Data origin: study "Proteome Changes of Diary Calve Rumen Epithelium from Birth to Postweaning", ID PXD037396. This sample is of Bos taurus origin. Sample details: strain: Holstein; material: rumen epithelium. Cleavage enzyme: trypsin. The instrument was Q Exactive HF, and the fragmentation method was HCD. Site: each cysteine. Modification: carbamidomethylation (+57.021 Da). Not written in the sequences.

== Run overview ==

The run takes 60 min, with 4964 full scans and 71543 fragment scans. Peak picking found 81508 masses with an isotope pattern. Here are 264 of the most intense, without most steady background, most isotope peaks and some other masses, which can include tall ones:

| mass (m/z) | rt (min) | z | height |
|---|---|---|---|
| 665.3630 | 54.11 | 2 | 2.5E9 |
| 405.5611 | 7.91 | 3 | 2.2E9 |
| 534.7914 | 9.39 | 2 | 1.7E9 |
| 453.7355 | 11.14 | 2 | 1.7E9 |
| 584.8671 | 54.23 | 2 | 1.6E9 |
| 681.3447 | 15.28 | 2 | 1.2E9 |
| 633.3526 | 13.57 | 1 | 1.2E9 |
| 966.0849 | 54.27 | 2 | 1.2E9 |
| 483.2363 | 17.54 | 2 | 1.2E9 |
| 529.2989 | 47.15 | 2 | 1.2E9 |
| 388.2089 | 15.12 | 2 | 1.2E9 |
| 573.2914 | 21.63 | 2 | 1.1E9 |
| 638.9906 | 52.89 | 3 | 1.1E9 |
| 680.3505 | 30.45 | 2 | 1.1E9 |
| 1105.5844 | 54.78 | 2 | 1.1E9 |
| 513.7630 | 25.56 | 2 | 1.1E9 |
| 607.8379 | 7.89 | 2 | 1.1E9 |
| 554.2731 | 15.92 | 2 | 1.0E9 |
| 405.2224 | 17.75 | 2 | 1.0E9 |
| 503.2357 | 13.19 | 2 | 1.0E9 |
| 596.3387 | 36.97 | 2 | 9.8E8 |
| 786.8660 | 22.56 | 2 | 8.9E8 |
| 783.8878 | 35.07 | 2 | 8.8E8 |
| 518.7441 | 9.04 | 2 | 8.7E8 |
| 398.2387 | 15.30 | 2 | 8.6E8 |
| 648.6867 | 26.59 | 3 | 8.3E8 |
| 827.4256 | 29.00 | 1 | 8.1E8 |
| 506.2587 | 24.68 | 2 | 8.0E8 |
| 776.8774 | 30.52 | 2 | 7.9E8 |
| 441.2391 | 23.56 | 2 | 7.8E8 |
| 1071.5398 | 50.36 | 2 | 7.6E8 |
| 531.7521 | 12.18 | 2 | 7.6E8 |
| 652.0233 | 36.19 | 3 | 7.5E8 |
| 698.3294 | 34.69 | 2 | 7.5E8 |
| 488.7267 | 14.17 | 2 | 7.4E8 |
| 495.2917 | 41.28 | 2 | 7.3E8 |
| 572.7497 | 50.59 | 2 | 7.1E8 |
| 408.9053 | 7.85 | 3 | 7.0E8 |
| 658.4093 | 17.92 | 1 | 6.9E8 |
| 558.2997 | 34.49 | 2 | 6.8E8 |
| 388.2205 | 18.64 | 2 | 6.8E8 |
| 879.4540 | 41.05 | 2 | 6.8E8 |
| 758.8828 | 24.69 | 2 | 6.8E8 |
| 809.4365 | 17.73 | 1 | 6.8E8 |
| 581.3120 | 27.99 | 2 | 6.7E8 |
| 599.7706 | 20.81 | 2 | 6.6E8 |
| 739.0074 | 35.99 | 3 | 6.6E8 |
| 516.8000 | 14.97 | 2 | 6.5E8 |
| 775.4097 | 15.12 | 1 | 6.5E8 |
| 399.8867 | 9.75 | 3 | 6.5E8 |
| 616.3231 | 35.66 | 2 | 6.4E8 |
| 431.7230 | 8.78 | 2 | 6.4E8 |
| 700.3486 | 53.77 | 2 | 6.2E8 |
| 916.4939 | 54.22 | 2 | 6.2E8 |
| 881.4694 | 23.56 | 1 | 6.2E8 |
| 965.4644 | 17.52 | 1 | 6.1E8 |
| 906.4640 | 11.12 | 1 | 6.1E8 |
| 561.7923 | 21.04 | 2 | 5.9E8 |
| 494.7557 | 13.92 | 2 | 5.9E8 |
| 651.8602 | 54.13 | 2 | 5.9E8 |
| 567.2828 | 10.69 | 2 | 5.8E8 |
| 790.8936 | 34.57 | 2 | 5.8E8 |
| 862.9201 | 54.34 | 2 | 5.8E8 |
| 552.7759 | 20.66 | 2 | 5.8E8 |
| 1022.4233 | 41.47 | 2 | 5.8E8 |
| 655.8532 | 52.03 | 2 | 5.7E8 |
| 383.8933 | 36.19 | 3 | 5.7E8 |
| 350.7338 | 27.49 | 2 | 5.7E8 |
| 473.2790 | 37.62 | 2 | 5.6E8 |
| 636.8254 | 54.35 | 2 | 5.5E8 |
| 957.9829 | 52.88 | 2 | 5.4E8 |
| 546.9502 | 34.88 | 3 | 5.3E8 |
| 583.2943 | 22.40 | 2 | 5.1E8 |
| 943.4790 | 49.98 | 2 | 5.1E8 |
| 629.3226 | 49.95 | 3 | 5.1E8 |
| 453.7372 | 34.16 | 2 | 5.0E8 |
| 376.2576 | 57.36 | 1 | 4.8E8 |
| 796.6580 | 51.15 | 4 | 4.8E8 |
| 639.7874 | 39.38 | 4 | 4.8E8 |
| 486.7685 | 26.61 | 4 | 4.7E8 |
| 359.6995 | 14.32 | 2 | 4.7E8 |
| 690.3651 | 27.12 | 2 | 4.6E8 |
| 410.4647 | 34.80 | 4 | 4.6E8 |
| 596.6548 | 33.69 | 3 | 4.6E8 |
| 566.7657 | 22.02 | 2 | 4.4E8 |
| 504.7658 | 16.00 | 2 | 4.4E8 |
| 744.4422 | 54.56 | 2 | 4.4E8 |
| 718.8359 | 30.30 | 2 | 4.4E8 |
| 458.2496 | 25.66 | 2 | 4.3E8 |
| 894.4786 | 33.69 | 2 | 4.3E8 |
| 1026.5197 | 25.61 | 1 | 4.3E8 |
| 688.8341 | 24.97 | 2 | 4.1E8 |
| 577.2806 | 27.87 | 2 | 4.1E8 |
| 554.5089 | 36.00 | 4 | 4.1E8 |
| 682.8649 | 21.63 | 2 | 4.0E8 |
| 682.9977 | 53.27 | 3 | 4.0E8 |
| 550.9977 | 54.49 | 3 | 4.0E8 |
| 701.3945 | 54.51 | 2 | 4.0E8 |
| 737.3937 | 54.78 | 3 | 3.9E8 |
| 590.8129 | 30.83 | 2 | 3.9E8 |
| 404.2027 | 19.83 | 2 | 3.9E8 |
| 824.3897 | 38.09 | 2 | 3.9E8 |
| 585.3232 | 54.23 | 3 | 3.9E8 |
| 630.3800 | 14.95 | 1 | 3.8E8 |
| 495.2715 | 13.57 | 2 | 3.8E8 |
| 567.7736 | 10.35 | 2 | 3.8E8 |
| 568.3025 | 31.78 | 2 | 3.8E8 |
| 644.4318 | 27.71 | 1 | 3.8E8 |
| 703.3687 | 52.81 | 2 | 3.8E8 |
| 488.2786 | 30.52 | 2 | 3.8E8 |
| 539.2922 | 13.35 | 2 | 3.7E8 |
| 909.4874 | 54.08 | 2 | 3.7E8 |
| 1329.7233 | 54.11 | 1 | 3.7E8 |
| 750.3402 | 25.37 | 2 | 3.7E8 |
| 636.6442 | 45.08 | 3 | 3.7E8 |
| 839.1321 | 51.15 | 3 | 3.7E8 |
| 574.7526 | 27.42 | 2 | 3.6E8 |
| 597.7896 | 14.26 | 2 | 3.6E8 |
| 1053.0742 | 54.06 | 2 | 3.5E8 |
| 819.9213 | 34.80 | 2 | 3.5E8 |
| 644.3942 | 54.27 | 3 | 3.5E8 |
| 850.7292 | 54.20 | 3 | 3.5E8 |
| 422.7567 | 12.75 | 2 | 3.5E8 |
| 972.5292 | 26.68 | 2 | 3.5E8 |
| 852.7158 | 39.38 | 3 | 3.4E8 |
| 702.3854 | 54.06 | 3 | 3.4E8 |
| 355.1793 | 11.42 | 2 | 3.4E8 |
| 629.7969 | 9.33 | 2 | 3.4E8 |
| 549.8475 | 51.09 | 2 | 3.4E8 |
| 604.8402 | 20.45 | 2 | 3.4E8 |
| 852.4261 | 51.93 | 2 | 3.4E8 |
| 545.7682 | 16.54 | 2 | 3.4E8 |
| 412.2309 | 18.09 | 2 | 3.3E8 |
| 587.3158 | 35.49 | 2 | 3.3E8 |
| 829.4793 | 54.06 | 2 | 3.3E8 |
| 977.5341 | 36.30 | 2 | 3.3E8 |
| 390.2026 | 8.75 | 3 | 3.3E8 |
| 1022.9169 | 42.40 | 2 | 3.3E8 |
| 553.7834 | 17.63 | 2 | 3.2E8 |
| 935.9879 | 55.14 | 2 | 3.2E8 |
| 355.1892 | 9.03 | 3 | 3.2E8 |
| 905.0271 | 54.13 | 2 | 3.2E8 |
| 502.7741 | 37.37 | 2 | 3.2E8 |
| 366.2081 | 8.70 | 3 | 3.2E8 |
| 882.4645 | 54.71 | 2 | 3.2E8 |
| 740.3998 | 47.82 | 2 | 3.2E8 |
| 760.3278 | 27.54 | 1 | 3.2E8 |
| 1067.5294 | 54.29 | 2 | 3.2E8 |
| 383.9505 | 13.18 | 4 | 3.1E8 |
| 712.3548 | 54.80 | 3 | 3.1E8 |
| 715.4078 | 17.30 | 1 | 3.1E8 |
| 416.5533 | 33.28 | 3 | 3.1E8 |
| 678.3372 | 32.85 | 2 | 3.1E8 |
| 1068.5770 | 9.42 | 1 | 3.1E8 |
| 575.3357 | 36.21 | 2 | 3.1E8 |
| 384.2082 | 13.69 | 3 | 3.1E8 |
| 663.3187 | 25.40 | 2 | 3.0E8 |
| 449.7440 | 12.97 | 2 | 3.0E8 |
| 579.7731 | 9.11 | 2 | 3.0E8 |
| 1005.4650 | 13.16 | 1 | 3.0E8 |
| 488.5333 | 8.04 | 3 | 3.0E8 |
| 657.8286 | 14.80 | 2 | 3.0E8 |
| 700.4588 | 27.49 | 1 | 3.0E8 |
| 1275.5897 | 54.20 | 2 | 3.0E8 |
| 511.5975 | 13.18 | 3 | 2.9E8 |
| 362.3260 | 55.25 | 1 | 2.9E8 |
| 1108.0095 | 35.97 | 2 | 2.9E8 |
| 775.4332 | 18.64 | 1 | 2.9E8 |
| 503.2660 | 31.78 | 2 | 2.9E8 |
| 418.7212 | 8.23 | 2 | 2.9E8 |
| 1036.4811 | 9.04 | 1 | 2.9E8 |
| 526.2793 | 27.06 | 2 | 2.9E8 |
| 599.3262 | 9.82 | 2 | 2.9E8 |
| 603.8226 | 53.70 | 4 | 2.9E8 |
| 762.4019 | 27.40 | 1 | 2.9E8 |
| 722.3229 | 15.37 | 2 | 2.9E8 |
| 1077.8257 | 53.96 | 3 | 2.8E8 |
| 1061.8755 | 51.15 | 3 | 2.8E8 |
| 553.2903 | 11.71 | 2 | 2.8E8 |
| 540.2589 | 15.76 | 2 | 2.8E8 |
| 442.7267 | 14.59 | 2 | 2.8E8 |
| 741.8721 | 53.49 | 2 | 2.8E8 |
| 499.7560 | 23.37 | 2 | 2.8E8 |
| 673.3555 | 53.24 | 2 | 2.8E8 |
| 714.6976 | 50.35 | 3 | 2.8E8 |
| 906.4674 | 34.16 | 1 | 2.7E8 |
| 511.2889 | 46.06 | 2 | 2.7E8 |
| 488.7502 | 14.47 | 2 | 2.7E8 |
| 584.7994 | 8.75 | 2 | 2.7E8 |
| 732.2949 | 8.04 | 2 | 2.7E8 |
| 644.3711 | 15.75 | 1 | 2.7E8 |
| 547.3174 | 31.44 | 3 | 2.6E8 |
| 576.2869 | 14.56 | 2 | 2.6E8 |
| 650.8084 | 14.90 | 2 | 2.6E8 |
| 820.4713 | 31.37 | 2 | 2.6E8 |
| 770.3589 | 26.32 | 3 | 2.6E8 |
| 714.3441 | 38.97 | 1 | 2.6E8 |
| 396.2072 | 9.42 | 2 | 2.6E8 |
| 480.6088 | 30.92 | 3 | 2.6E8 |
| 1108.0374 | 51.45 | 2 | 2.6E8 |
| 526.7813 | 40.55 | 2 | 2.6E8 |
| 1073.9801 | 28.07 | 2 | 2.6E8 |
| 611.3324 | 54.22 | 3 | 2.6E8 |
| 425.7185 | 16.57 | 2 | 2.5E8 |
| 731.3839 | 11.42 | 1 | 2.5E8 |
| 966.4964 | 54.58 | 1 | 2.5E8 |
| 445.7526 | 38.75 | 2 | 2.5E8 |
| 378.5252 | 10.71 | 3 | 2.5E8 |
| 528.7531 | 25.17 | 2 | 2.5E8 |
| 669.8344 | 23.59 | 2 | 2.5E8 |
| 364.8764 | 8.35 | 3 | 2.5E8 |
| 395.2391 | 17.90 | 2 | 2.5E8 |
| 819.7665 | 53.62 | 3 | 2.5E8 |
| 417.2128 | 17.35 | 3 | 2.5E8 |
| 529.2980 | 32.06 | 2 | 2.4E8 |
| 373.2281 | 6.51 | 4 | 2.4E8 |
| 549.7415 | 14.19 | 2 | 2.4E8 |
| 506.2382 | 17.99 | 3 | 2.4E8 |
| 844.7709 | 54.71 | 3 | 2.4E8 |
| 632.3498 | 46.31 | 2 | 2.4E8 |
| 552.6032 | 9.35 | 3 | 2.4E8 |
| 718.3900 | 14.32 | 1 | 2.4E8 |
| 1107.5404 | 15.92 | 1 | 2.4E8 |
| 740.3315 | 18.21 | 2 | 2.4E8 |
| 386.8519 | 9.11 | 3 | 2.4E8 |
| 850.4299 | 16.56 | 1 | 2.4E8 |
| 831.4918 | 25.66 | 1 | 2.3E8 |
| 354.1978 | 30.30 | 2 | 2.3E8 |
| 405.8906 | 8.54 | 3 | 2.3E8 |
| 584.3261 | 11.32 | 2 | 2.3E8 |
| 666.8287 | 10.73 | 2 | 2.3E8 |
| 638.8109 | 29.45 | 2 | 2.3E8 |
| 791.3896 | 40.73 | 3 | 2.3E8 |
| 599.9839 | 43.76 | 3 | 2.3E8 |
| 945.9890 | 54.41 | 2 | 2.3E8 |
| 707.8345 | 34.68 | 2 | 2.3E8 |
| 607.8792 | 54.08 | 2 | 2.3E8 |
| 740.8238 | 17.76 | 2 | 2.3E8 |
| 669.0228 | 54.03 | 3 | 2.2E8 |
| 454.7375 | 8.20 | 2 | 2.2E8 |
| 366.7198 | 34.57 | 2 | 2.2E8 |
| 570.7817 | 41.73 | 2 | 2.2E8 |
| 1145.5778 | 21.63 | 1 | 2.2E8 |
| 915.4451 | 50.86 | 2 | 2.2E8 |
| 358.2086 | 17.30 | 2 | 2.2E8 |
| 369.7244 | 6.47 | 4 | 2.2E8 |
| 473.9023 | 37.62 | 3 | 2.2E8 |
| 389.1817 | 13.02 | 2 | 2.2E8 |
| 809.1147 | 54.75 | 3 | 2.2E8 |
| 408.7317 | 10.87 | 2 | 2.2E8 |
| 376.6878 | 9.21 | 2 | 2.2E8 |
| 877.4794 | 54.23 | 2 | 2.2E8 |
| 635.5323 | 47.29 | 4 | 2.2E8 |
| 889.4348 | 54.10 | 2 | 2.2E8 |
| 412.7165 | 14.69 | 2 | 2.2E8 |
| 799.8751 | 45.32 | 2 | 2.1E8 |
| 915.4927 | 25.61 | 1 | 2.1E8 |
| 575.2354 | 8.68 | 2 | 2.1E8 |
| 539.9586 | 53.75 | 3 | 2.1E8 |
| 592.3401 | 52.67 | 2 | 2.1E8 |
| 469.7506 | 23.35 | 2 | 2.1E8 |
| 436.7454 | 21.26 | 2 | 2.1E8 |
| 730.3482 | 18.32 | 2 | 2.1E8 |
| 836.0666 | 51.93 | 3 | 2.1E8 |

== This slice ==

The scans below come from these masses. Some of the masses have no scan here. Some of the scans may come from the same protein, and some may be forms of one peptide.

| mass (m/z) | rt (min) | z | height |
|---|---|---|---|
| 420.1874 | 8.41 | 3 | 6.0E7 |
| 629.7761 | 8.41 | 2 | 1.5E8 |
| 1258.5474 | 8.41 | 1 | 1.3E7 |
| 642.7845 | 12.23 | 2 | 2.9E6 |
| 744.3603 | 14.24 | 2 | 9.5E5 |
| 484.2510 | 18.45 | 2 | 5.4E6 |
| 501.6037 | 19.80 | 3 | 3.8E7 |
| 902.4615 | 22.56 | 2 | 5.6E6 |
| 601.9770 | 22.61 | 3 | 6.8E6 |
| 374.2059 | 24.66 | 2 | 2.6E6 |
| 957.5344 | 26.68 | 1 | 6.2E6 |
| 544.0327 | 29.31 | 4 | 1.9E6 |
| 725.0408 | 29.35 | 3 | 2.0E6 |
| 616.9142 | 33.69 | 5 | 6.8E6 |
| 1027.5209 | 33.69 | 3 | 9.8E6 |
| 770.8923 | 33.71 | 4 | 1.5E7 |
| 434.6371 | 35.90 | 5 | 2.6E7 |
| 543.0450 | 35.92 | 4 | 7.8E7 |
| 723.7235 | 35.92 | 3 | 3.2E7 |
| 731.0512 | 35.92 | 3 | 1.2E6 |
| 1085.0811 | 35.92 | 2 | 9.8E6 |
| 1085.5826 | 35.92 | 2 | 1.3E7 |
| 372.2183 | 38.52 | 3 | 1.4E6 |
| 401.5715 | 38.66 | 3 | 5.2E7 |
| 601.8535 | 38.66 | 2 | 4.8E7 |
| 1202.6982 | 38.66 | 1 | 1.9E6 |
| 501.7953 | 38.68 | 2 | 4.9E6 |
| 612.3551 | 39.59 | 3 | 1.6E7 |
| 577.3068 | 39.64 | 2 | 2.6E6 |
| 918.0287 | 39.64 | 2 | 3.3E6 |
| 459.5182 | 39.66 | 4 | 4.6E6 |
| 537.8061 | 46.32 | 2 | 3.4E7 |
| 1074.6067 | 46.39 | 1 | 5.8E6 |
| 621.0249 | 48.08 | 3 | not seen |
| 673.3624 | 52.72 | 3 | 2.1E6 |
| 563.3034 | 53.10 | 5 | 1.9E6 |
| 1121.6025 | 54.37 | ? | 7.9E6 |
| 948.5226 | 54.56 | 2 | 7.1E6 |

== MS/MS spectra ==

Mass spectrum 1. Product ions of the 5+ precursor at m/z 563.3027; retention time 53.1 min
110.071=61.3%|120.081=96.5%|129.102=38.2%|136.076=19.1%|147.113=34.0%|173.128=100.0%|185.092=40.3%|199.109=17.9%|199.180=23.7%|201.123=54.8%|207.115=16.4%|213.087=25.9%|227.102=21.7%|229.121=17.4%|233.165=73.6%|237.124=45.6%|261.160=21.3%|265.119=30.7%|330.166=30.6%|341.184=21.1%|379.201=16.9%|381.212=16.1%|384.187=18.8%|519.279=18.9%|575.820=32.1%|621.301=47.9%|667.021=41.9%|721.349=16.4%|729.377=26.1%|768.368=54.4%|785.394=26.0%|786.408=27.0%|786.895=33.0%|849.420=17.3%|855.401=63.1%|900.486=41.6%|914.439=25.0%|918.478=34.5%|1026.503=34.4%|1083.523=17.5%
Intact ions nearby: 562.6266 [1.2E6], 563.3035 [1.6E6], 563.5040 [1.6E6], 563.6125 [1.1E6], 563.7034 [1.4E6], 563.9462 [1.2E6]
Peak annotations: 147.113: y1 +K | 900.486: y8 | 519.279: y9(2+) +H | 575.820: y10(2+) +I | 261.160: b2 +FL | 129.102: y1-H2O | 233.165: a2 | 110.071: H immonium | 120.081: F immonium
What it could be: {"FLPERAVAAIN(deam)HVQDIHFEAVIGHK": "uncertain", "FLPERAVAAINHVQ(deam)DIHFEAVIGHK": "outside chance", "FLPERAVAAINHVQDIHFEAVIGHK with an M+1 precursor": "outside chance"}
From: 17beta-estradiol 17-dehydrogenase (HSD17B13, Q29RS1), if the peptide is right

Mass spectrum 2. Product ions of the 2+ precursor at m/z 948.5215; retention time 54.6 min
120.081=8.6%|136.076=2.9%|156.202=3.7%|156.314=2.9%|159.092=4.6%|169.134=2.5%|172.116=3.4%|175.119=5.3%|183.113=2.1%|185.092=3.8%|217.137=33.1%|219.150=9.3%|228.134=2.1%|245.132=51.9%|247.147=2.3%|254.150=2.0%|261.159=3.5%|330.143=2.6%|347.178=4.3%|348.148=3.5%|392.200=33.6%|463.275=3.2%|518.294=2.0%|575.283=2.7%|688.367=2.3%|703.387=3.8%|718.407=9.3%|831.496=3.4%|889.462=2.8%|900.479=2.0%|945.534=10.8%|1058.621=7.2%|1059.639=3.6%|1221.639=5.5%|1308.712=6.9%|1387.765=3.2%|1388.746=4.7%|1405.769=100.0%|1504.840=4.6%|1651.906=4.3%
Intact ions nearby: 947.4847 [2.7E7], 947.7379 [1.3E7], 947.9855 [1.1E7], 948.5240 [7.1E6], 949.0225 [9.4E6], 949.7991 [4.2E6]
Peak annotations: 175.119: y1 +R | 518.294: y4 +TIE | 718.407: y6 +SL | 831.496: y7 +I | 945.534: y8 +N | 1058.621: y9 +I | 1308.712: y11 +SY | 1405.769: y12 +P | 703.387: y12(2+) | 1504.840: y13 +V | 1651.906: y14 +F | 245.132: b2 +MI | 392.200: b3 +F | 1387.765: y12-H2O | 1388.746: y12-NH3 | 217.137: a2 | 185.092: PS internal | 228.134: IN internal | 261.159: IF internal | 575.283: PSYIN internal | 688.367: PSYINI internal | 120.081: F immonium | 136.076: Y immonium
What it could be: {"MIFVPSYINISLTIER": "secure"}
From: 17beta-estradiol 17-dehydrogenase (HSD17B13, Q29RS1)

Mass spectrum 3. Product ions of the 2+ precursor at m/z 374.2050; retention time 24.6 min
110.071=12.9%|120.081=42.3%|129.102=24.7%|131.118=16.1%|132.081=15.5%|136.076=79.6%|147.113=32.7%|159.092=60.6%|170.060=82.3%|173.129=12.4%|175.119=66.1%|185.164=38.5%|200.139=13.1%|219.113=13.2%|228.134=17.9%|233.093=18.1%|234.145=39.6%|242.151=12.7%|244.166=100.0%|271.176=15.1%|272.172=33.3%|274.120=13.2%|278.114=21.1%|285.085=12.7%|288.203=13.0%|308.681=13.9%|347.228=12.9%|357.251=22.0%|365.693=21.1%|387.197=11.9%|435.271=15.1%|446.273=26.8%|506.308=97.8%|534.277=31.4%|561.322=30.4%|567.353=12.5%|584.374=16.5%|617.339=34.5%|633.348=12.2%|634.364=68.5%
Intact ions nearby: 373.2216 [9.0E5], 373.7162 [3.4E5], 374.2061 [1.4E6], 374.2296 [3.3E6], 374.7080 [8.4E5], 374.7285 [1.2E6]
Peak annotations: 147.113: y1 +K | 234.145: y2 +S | 200.139: b2 +KA | 271.176: b3 +A | 129.102: y1-H2O | 365.693: prec-NH3(2+)
What it could be: {"KAAENSK": "outside chance"}
From: palmitoyl-protein hydrolase (LYPLA2, A0AAA9S0E0), if the peptide is right

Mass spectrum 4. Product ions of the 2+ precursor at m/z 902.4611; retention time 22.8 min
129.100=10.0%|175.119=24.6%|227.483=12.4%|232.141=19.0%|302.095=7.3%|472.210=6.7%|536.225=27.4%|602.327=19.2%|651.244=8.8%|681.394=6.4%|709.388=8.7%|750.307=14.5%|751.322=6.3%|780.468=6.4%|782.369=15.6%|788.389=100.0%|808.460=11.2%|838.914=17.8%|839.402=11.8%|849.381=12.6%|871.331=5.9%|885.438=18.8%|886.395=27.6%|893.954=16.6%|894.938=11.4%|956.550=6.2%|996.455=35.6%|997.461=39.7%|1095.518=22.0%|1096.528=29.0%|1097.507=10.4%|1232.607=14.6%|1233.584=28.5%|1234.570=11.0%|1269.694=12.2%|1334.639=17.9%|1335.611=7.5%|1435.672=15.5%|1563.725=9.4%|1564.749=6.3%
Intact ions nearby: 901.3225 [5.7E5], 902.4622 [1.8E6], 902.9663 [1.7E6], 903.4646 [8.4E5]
Peak annotations: 175.119: y1 +R | 536.225: y4 +CSN | 651.244: y5 +D | 750.307: y6 +V | 849.381: y7 +V | 996.455: y8 +F | 1095.518: y9 +V | 1232.607: y10 +H | 709.388: b7 | 808.460: b8 +V | 780.468: a8 | 893.954: prec-NH3(2+) | 997.461: y8 isotope | 1096.528: y9 isotope
What it could be: {"KLGATTHVFVVDCSNR": "secure"}
From: 17beta-estradiol 17-dehydrogenase (HSD17B13, Q29RS1)

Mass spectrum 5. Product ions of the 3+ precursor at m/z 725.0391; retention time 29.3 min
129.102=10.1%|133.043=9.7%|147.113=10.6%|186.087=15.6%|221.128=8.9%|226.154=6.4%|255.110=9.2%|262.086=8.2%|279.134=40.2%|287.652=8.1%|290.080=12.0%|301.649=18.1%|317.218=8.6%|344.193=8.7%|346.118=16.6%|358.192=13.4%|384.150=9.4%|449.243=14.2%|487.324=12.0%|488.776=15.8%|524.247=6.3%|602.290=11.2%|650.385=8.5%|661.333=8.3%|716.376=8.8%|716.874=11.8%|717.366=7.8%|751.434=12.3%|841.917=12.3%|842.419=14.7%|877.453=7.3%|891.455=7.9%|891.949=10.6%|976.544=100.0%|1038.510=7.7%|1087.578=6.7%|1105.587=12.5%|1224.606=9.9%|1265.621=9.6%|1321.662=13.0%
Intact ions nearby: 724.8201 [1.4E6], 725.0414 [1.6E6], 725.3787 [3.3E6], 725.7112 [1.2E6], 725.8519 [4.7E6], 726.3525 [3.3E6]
Peak annotations: 279.134: y2 +PY | 602.290: b5 | 301.649: b5(2+) | 358.192: b6(2+) +I | 716.376: b13(2+) | 841.917: b16(2+) +GHG | 891.455: b17(2+) +V | 449.243: b8-H2O(2+) | 133.043: C(cam) immonium | 716.874: b13(2+) isotope | 842.419: b16(2+) isotope | 891.949: b17(2+) isotope
What it could be: {"RNHGHIVTVASVCGHGVIPY": "probable"}
From: 17beta-estradiol 17-dehydrogenase (HSD17B13, Q29RS1)

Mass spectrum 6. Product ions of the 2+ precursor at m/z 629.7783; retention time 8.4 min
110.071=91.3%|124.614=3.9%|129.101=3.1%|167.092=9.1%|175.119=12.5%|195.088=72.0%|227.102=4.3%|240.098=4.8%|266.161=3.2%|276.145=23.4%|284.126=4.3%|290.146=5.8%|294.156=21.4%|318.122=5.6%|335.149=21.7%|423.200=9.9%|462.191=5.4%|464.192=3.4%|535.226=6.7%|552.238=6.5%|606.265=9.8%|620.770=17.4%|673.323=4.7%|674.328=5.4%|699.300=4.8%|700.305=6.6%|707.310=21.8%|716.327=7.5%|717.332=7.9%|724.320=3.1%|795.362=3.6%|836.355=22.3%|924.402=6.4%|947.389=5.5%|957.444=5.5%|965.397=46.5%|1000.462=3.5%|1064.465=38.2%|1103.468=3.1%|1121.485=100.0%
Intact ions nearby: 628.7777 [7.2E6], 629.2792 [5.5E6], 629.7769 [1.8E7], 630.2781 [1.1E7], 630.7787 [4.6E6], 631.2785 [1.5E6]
Peak annotations: 175.119: y1 +R | 335.149: y2 +C | 464.192: y3 +E | 535.226: y4 +A | 606.265: y5 +A | 707.310: y6 +T | 836.355: y7 +E | 965.397: y8 +E | 1064.465: y9 +V | 1121.485: y10 +G | 195.088: b2 +HG | 294.156: b3 +V | 423.200: b4 +E | 552.238: b5 +E | 724.320: b7 +TA | 795.362: b8 +A | 924.402: b9 +E | 318.122: y2-NH3 | 947.389: y8-H2O | 1103.468: y10-H2O | 276.145: b3-H2O | 167.092: a2 | 266.161: a3 | 620.770: prec-H2O(2+) | 110.071: H immonium
What it could be: {"HGVEETAAECR": "secure"}
From: 17beta-estradiol 17-dehydrogenase (HSD17B13, Q29RS1)

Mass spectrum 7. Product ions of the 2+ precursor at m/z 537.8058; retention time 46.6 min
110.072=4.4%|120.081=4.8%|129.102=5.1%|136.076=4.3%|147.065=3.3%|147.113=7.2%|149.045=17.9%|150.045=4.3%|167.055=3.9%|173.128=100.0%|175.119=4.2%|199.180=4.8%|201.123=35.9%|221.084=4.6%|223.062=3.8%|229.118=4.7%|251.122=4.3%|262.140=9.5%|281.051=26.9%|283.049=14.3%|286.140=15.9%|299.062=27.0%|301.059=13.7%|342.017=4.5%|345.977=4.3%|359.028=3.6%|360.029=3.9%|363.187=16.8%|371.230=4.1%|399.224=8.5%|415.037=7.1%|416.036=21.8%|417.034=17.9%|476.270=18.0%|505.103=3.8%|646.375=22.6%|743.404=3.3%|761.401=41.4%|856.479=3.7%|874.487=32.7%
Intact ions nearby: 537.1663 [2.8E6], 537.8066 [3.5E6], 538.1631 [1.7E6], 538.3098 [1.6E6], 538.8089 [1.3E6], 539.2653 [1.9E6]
Peak annotations: 147.113: y1 +K | 262.140: y2 +D | 363.187: y3 +T | 476.270: y4 +L | 646.375: y6 +GI | 761.401: y7 +D | 874.487: y8 +I | 201.123: b2 +SL | 129.102: y1-H2O | 856.479: y8-H2O | 173.128: a2 | 229.118: ID internal | 286.140: IDG internal | 399.224: LIDG internal
What it could be: {"SLIDGILTDK": "secure"}
From: 17beta-estradiol 17-dehydrogenase (HSD17B13, Q29RS1)

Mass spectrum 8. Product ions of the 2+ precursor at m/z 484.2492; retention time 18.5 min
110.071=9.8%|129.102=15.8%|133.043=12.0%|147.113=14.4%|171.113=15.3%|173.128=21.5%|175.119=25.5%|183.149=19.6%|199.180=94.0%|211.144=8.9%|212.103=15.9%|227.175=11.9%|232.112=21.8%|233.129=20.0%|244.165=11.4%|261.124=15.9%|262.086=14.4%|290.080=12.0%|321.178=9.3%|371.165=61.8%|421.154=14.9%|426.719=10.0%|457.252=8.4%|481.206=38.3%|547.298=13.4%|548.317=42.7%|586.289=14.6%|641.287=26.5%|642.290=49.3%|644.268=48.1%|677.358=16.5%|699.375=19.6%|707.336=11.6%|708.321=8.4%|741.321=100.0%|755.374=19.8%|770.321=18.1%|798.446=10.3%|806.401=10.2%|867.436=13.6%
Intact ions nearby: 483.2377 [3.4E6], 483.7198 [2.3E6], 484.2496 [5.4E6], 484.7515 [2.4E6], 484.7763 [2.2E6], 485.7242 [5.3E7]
Peak annotations: 147.113: y1 +K | 321.178: y3 +SS | 481.206: y4 +C | 644.268: y5 +Y | 741.321: y6 +P | 371.165: y6(2+) | 227.175: b2 +LI | 129.102: y1-H2O | 199.180: a2 | 183.149: IP-CO internal | 211.144: IP internal | 233.129: PY-CO internal | 261.124: PY internal | 421.154: PYC internal | 133.043: C(cam) immonium
What it could be: {"LIPYCSSK": "secure"}
From: 17beta-estradiol 17-dehydrogenase (HSD17B13, Q29RS1)

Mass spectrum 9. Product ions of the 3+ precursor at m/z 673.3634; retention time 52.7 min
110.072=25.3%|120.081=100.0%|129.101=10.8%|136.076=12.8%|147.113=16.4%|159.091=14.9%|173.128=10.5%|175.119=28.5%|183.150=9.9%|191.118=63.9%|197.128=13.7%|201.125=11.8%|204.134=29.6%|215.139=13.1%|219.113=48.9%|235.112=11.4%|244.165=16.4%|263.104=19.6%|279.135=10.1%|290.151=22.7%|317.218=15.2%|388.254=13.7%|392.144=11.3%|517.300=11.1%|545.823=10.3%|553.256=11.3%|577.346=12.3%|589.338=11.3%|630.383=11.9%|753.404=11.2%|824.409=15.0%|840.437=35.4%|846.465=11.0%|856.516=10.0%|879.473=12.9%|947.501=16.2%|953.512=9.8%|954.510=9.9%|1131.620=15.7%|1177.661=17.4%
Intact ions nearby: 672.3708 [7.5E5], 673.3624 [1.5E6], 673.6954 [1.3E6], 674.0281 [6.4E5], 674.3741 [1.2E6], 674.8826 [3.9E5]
Peak annotations: 147.113: y1 +K | 204.134: y2 +G | 317.218: y3 +L | 388.254: y4 +A | 517.300: y5 +E | 630.383: y6 +L | 846.465: y8 +SE | 947.501: y9 +T | 1131.620: y11 +AL | 219.113: b2 +FA | 290.151: b3 +A | 129.101: y1-H2O | 191.118: a2 | 197.128: LT-H2O internal | 215.139: LT internal | 110.072: H immonium | 120.081: F immonium
What it could be: {"FAAVGFHR(cit)ALTSELEALGK": "favoured", "FAAVGFHRALTSELEALGK with an M+1 precursor": "outside chance"}
From: 17beta-estradiol 17-dehydrogenase (HSD17B13, Q29RS1)

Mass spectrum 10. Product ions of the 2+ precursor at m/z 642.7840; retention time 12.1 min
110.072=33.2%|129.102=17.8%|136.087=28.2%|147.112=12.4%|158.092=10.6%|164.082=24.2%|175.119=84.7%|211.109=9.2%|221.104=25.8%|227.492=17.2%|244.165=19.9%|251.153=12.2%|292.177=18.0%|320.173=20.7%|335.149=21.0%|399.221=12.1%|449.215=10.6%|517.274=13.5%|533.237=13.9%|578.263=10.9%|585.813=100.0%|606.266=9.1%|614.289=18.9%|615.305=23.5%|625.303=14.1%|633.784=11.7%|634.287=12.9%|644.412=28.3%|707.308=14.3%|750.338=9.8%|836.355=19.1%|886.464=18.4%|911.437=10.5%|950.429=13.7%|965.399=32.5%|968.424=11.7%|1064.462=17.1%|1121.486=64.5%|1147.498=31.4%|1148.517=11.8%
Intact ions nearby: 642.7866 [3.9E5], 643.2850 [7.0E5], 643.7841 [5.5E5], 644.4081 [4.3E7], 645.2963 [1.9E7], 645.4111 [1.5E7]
Relative to scan 6, the neutral mass is about 26.01 Da heavier. Recurring here: scan 6's y1, y2, y5, y6, y7, y8, y9 and y10. Moved by the same mass: scan 6's b2 to 221.104, b3 to 320.173, b4 to 449.215, b5 to 578.263, b7 to 750.338.
Peak annotations: 175.119: y1 +R | 335.149: y2 +C | 606.266: y5 +AAE | 707.308: y6 +T | 836.355: y7 +E | 965.399: y8 +E | 1064.462: y9 +V | 1121.486: y10 +G | 164.082: b1 +(+26)-H | 221.104: b2 +G | 320.173: b3 +V | 449.215: b4 +E | 578.263: b5 +E | 750.338: b7 +TA | 950.429: b9 +AE | 158.092: y1-NH3 | 136.087: a1 | 292.177: a3 | 633.784: prec-H2O(2+) | 110.072: H immonium | 634.287: prec-H2O(2+) isotope
What it could be: {"(+26)-HGVEETAAECR": "probable"}
From: 17beta-estradiol 17-dehydrogenase (HSD17B13, Q29RS1)

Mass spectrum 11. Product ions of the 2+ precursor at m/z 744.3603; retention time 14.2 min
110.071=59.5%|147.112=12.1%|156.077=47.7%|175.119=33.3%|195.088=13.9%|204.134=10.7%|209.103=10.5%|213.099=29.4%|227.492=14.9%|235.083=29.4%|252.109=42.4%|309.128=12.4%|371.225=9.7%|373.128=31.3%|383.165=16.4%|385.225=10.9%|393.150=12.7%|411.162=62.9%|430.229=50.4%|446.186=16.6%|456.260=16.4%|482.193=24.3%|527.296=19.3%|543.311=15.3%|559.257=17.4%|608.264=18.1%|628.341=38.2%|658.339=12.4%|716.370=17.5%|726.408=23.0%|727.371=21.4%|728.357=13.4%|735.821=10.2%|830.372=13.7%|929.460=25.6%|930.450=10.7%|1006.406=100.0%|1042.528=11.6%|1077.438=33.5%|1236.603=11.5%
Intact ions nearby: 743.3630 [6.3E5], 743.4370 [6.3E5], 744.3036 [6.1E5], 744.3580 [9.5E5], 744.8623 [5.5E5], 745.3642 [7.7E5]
Peak annotations: 156.077: y1 +H | 213.099: y2 +G | 373.128: y3 +C | 830.372: y8 | 929.460: y9 +V | 1042.528: y10 +I | 1236.603: y12 +GH | 252.109: b2 +NH | 309.128: b3 +G | 446.186: b4 +H | 658.339: b6 +IV | 195.088: y2-H2O | 235.083: b2-NH3 | 371.225: VTVA internal | 110.071: H immonium
What it could be: {"NHGHIVTVASVCGH": "secure"}
From: 17beta-estradiol 17-dehydrogenase (HSD17B13, Q29RS1)

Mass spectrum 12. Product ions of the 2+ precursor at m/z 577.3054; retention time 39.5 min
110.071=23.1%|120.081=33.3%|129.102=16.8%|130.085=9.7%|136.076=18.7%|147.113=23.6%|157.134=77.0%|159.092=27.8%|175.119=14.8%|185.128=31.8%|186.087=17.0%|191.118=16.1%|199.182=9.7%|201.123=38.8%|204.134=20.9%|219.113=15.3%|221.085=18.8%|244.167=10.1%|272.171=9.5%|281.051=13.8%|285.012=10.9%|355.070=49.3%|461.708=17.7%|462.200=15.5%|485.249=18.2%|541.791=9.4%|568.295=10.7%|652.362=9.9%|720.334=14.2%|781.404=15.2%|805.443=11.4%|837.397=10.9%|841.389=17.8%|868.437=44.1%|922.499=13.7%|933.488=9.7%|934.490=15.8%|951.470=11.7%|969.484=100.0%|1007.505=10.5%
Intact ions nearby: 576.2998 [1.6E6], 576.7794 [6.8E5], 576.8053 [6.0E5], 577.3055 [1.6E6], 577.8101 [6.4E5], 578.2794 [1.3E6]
Peak annotations: 147.113: y1 +K | 204.134: y2 +G | 652.362: y6 | 781.404: y7 +E | 868.437: y8 +S | 969.484: y9 +T | 485.249: y9(2+) | 541.791: y10(2+) +L | 185.128: b2 +AL | 837.397: b8 | 1007.505: b10 +LG | 129.102: y1-H2O | 130.085: y1-NH3 | 951.470: y9-H2O | 157.134: a2 | 568.295: prec-H2O(2+)
What it could be: {"ALTSELEALGK plus a sodium ion in place of a proton (+21.982 Da), site not determined": "probable"}
From: 17beta-estradiol 17-dehydrogenase (HSD17B13, Q29RS1)

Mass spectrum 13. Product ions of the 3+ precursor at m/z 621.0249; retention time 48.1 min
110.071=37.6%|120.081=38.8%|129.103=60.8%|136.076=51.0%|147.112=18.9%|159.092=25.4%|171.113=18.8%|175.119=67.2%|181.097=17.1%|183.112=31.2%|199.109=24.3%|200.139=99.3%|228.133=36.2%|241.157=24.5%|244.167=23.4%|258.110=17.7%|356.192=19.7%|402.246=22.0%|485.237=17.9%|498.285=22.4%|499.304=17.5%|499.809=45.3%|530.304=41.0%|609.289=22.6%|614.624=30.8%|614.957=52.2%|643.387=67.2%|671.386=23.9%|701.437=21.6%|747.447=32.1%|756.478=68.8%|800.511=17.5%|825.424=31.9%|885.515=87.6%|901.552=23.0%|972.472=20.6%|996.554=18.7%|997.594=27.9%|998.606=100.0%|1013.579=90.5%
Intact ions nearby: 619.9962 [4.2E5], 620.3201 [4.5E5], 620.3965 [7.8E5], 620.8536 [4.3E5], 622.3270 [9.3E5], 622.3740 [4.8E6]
Peak annotations: -
What it could be: unidentified

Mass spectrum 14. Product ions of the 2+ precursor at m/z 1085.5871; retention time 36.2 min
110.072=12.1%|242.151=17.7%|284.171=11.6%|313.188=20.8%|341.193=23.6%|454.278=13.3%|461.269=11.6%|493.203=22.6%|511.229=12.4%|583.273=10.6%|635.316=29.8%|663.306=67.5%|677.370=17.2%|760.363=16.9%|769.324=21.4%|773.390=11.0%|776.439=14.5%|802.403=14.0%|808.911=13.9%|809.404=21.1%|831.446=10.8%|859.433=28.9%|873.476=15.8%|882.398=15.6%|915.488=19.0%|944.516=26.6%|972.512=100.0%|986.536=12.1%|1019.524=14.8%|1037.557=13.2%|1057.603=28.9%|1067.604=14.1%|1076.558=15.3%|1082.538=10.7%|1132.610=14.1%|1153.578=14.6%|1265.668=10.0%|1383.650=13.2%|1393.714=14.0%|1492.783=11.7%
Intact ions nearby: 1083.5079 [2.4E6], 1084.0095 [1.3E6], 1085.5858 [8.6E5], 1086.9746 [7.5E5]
Peak annotations: 284.171: y2 +HK | 341.193: y3 +G | 454.278: y4 +I | 1037.557: y9 | 1265.668: y11 +DI | 1393.714: y12 +Q | 1492.783: y13 +V | 242.151: b3 +AVA | 313.188: b4 +A | 677.370: b7 +INH | 776.439: b8 +V | 1019.524: b10 +QD | 1132.610: b11 +I | 773.390: b14(2+) +HFE | 808.911: b15(2+) +A | 1076.558: prec-NH3(2+) | 110.072: H immonium
What it could be: {"AVAAINHVQDIHFEAVIGHK with an M+1 precursor": "secure"}
From: 17beta-estradiol 17-dehydrogenase (HSD17B13, Q29RS1)

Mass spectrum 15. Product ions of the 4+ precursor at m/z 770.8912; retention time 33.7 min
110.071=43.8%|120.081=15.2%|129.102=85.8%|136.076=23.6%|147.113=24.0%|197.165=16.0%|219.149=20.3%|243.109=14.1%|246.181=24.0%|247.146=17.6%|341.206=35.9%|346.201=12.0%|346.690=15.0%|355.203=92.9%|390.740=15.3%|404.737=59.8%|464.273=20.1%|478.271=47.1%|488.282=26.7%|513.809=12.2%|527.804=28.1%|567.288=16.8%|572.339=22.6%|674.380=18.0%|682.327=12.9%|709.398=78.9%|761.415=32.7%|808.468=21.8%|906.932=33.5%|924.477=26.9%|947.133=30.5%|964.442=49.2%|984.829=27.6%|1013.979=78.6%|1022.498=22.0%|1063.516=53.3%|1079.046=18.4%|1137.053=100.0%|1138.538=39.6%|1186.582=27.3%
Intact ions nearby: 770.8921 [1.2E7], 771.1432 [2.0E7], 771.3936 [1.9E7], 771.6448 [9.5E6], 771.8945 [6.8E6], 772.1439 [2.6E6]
Peak annotations: 147.113: y1 +K | 246.181: y2 +V | 488.282: y4 +NQ | 674.380: y6 +SV | 761.415: y7 +S | 924.477: y8 +Y | 906.932: y15(2+) | 964.442: y16(2+) +D | 1013.979: y17(2+) +V | 1063.516: y18(2+) +V | 1137.053: y19(2+) +F | 1186.582: y20(2+) +V | 947.133: y25(3+) | 984.829: y26(3+) +L | 572.339: b6 | 709.398: b7 +H | 355.203: b7(2+) | 808.468: b8 +V | 404.737: b8(2+) | 478.271: b9(2+) +F | 527.804: b10(2+) +V | 1022.498: b18(2+) | 1079.046: b19(2+) +I | 129.102: y1-H2O | 346.201: b7-H2O(2+) | 346.690: b7-NH3(2+) | 219.149: VF-CO internal | 243.109: NQ internal | 247.146: VF internal | 110.071: H immonium | 120.081: F immonium | 136.076: Y immonium
What it could be: {"KLGATTHVFVVDCSNREEIYSSVNQVK": "secure"}
From: 17beta-estradiol 17-dehydrogenase (HSD17B13, Q29RS1)

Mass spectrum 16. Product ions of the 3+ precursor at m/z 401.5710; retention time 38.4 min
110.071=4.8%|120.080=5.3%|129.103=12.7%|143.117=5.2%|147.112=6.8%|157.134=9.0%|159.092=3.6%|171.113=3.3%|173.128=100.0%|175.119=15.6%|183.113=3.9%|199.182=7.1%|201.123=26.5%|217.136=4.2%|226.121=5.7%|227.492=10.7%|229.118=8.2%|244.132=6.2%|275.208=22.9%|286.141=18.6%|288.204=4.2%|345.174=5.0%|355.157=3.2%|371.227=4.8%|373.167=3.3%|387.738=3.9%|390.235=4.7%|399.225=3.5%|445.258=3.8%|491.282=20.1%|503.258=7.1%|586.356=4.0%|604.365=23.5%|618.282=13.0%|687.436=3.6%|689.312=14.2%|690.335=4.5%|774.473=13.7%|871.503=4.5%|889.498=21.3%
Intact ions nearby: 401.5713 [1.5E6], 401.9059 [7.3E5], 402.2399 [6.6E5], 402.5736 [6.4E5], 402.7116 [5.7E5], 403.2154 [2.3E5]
Compared with scan 7, the neutral mass is about 128.09 Da heavier. Shared peaks include that scan's b2 and y1. Shifted by that mass: that scan's y2 to 390.235 (y3 here), y3 to 491.282 (y4 here), y4 to 604.365 (y5 here), y6 to 774.473 (y7 here), y7 to 889.498 (y8 here).
Peak annotations: 147.112: y1 +K | 275.208: y2 +K | 390.235: y3 +D | 491.282: y4 +T | 604.365: y5 +L | 774.473: y7 +GI | 387.738: y7(2+) | 889.498: y8 +D | 445.258: y8(2+) | 201.123: b2 +SL | 129.103: y1-H2O | 586.356: y5-H2O | 183.113: b2-H2O | 173.128: a2 | 143.117: GI-CO internal | 171.113: GI internal | 229.118: ID internal | 286.141: IDG internal | 345.174: TDK internal | 399.225: LIDG internal
What it could be: {"SLIDGILTDKK": "secure"}
From: 17beta-estradiol 17-dehydrogenase (HSD17B13, Q29RS1)

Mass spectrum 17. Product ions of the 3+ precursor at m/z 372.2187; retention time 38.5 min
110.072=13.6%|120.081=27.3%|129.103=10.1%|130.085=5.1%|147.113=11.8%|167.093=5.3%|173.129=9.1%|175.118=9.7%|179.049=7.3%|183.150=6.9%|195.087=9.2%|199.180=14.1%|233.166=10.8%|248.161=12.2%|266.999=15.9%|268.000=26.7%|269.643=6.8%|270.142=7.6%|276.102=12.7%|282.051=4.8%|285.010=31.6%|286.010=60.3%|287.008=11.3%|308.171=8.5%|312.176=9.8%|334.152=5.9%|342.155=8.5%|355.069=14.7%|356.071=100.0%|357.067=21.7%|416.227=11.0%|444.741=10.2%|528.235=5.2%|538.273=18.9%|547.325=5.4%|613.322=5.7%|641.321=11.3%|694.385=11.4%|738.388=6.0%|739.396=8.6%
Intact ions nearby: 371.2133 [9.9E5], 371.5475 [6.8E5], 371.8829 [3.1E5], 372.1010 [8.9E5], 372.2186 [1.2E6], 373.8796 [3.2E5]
Peak annotations: 147.113: y1 +K | 248.161: y2 +T | 547.325: y4 +WI | 416.227: y6(2+) +HF | 444.741: y7(2+) +G | 129.103: y1-H2O | 130.085: y1-NH3 | 199.180: a2 | 308.171: LGH internal | 342.155: GHF internal | 528.235: GHFW internal | 110.072: H immonium | 120.081: F immonium
What it could be: {"ILGHFWITK": "probable"}
From: 17beta-estradiol 17-dehydrogenase (HSD17B13, Q29RS1)

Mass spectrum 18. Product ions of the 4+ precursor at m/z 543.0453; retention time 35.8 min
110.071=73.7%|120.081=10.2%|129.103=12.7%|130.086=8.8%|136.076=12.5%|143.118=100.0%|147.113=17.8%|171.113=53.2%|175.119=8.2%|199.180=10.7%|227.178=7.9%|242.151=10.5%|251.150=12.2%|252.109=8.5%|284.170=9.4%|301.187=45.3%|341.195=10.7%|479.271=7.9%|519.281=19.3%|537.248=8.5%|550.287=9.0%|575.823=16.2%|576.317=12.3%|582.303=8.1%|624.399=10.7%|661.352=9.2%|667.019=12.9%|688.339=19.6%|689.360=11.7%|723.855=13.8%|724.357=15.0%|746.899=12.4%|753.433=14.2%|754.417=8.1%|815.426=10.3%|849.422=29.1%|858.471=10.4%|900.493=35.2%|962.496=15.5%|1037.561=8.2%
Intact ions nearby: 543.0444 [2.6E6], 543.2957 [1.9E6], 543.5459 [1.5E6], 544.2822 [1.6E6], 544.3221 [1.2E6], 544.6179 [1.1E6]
Peak annotations: 147.113: y1 +K | 284.170: y2 +H | 341.195: y3 +G | 753.433: y7 | 900.493: y8 +F | 1037.561: y9 +H | 519.281: y9(2+) | 575.823: y10(2+) +I | 746.899: y13(2+) +VQD | 815.426: y14(2+) +H | 667.019: y18(3+) | 171.113: b2 +AV | 242.151: b3 +A | 129.103: y1-H2O | 130.086: y1-NH3 | 143.118: a2 | 251.150: IH internal | 252.109: NH internal | 110.071: H immonium | 120.081: F immonium
What it could be: {"AVAAINHVQDIHFEAVIGHK": "secure"}
From: 17beta-estradiol 17-dehydrogenase (HSD17B13, Q29RS1)

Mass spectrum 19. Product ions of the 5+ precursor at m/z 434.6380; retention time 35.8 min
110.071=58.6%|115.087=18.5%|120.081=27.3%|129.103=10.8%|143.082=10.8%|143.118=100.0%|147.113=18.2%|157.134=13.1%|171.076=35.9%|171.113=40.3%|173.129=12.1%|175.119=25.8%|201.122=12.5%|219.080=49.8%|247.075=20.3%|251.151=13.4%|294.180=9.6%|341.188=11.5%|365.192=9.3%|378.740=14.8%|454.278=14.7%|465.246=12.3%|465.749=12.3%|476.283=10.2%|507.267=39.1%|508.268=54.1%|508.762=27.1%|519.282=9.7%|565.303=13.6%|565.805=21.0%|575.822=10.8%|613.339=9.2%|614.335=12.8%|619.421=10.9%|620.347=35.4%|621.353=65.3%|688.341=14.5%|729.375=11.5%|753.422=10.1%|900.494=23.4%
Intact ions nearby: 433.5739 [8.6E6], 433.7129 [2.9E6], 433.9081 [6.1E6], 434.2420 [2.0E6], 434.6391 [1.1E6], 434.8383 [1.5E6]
Same neutral mass as scan 18, in a different charge state and at about the same time. Shared peaks include scan 18's b2, y1, y7, y8, y9(2+) and y10(2+).
Peak annotations: 147.113: y1 +K | 454.278: y4 +IGH | 753.422: y7 +EAV | 900.494: y8 +F | 519.282: y9(2+) +H | 575.822: y10(2+) +I | 465.246: y12(3+) +QD | 171.113: b2 +AV | 129.103: y1-H2O | 143.118: a2 | 365.192: INH internal | 110.071: H immonium | 120.081: F immonium
What it could be: {"AVAAINHVQDIHFEAVIGHK": "probable"}
From: 17beta-estradiol 17-dehydrogenase (HSD17B13, Q29RS1)

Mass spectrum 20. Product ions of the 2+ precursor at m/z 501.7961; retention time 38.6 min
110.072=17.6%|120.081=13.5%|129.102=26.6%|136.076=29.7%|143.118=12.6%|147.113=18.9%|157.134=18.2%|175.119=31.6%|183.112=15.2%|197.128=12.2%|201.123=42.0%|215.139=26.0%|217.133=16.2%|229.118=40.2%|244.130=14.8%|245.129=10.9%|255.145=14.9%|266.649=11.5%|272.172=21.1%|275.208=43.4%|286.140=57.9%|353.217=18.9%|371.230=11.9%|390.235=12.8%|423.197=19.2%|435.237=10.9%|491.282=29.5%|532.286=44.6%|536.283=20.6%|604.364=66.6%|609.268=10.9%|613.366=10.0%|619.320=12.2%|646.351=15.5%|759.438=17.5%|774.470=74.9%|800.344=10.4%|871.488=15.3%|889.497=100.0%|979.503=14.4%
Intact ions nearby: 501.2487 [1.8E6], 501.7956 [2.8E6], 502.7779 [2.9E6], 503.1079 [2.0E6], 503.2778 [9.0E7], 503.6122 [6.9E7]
Compared with scan 16, the neutral mass is about 200.11 Da lighter. The two peak together, so the shorter may have broken off the longer in the ion source. Shared peaks include scan 16's y1, y2, y3, y4, y5, y7 and y8.
Peak annotations: 147.113: y1 +K | 275.208: y2 +K | 390.235: y3 +D | 491.282: y4 +T | 604.364: y5 +L | 774.470: y7 +GI | 889.497: y8 +D | 229.118: b2 +ID | 286.140: b3 +G | 129.102: y1-H2O | 871.488: y8-H2O | 201.123: a2 | 197.128: LT-H2O internal | 215.139: LT internal | 244.130: DK internal
What it could be: {"IDGILTDKK": "secure"}
From: 17beta-estradiol 17-dehydrogenase (HSD17B13, Q29RS1)

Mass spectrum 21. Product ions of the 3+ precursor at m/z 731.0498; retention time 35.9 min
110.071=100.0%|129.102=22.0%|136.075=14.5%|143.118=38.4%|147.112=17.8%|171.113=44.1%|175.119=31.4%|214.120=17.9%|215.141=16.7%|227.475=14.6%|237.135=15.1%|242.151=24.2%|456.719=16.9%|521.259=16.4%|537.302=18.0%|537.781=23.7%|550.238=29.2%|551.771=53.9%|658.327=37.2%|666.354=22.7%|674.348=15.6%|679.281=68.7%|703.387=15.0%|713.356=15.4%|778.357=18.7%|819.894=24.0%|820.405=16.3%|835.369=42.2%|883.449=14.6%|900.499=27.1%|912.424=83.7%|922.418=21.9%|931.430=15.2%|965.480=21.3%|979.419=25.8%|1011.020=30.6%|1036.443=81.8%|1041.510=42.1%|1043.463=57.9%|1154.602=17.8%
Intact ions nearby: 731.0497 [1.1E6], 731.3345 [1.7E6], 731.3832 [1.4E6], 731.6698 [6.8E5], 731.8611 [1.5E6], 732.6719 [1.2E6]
Peak annotations: 147.112: y1 +K | 900.499: y8 | 883.449: y15(2+) | 1011.020: y18(2+) +AAI | 674.348: y18(3+) | 171.113: b2 +AV | 242.151: b3 +A | 1041.510: b10 | 521.259: b10(2+) | 1154.602: b11 +I | 819.894: b15(2+) | 129.102: y1-H2O | 143.118: a2 | 110.071: H immonium
What it could be: {"AVAAINHVQDIHFEAVIGHK + a sodium ion in place of a proton (+21.982 Da) (site open)": "uncertain"}
From: 17beta-estradiol 17-dehydrogenase (HSD17B13, Q29RS1), if the peptide is right

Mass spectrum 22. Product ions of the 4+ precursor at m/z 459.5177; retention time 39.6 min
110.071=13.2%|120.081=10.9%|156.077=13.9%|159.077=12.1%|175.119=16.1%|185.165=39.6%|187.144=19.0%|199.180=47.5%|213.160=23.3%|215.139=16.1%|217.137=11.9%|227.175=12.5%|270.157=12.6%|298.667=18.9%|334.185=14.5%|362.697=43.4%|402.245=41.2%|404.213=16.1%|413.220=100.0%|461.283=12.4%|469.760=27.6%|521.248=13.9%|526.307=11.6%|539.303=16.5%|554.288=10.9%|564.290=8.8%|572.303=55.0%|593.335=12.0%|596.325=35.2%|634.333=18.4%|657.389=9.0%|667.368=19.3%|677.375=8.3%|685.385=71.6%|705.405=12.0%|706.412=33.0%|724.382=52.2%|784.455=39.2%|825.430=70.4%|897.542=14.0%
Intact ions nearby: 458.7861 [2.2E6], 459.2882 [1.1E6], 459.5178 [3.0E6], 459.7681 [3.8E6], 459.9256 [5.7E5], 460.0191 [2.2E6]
Peak annotations: 175.119: y1 +R | 402.245: y4 +GIG | 539.303: y5 +H | 270.157: y5(2+) | 596.325: y6 +G | 298.667: y6(2+) | 667.368: y7 +A | 334.185: y7(2+) | 724.382: y8 +G | 362.697: y8(2+) | 825.430: y9 +T | 413.220: y9(2+) | 469.760: y10(2+) +I | 526.307: y11(2+) +L | 572.303: b6 | 685.385: b7 +I | 784.455: b8 +V | 897.542: b9 +L | 404.213: y9-H2O(2+) | 554.288: b6-H2O | 657.389: a7 | 159.077: TG internal | 185.165: IV-CO internal | 187.144: IT-CO internal | 199.180: LI-CO internal | 213.160: IV internal | 215.139: IT internal | 227.175: LI internal | 110.071: H immonium
What it could be: {"KSVAGEIVLITGAGHGIGR": "secure"}
From: 17beta-estradiol 17-dehydrogenase (HSD17B13, Q29RS1)

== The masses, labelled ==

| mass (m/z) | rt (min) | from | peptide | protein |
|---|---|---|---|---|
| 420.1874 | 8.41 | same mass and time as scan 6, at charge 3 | HGVEETAAECR | HSD17B13 |
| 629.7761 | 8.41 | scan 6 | HGVEETAAECR | HSD17B13 |
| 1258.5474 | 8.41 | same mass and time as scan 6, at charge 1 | HGVEETAAECR | HSD17B13 |
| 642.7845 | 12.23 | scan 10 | (+26)-HGVEETAAECR | HSD17B13 |
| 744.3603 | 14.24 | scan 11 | NHGHIVTVASVCGH | HSD17B13 |
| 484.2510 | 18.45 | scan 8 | LIPYCSSK | HSD17B13 |
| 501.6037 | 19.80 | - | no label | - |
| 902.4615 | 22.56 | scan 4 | KLGATTHVFVVDCSNR | HSD17B13 |
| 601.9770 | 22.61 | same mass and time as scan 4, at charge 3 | KLGATTHVFVVDCSNR | HSD17B13 |
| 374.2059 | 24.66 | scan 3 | KAAENSK (only a guess) | LYPLA2, if the peptide is right |
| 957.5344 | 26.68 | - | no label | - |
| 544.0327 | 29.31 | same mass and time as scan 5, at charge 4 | RNHGHIVTVASVCGHGVIPY | HSD17B13 |
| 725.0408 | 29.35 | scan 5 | RNHGHIVTVASVCGHGVIPY | HSD17B13 |
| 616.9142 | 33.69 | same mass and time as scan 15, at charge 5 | KLGATTHVFVVDCSNREEIYSSVNQVK | HSD17B13 |
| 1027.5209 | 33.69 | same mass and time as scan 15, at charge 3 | KLGATTHVFVVDCSNREEIYSSVNQVK | HSD17B13 |
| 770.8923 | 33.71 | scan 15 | KLGATTHVFVVDCSNREEIYSSVNQVK | HSD17B13 |
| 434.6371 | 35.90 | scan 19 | AVAAINHVQDIHFEAVIGHK | HSD17B13 |
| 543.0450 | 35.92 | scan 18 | AVAAINHVQDIHFEAVIGHK | HSD17B13 |
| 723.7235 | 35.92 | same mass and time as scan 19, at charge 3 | AVAAINHVQDIHFEAVIGHK | HSD17B13 |
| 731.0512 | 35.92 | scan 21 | AVAAINHVQDIHFEAVIGHK, carrying a sodium ion in place of a proton (+21.982 Da) at an undetermined site (only a guess) | HSD17B13, if the peptide is right |
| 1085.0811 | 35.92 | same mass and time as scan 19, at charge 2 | AVAAINHVQDIHFEAVIGHK | HSD17B13 |
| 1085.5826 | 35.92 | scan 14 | AVAAINHVQDIHFEAVIGHK with an M+1 precursor | HSD17B13 |
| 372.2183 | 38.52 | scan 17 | ILGHFWITK | HSD17B13 |
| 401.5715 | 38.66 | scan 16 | SLIDGILTDKK | HSD17B13 |
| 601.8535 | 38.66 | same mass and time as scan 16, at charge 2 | SLIDGILTDKK | HSD17B13 |
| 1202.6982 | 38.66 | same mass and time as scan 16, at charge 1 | SLIDGILTDKK | HSD17B13 |
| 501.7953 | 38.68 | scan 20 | IDGILTDKK | HSD17B13 |
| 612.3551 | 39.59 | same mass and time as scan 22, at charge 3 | KSVAGEIVLITGAGHGIGR | HSD17B13 |
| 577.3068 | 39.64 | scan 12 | ALTSELEALGK with a sodium ion in place of a proton (+21.982 Da); the site is not settled | HSD17B13 |
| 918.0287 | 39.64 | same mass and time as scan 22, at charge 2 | KSVAGEIVLITGAGHGIGR | HSD17B13 |
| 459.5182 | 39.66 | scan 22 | KSVAGEIVLITGAGHGIGR | HSD17B13 |
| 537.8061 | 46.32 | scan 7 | SLIDGILTDK | HSD17B13 |
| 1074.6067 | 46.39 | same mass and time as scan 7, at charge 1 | SLIDGILTDK | HSD17B13 |
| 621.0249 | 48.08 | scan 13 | no label | - |
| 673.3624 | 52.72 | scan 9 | FAAVGFHR(cit)ALTSELEALGK (uncertain) | HSD17B13 |
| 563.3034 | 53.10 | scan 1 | FLPERAVAAIN(deam)HVQDIHFEAVIGHK (only a guess) | HSD17B13, if the peptide is right |
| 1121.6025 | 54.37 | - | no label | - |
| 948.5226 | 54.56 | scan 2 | MIFVPSYINISLTIER | HSD17B13 |

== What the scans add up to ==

- Scans 2, 4, 5, 6, 7, 8, 9, 10, 11, 12, 14, 15, 16, 17, 18, 19, 20 and 22: 15 peptides of 17beta-estradiol 17-dehydrogenase (HSD17B13, Q29RS1). These scans cover residues 32-50, 71-108, 145-153, 162-208, 245-271 and 277-296 of its 300 residues. Scans 1 and 21 may belong here too.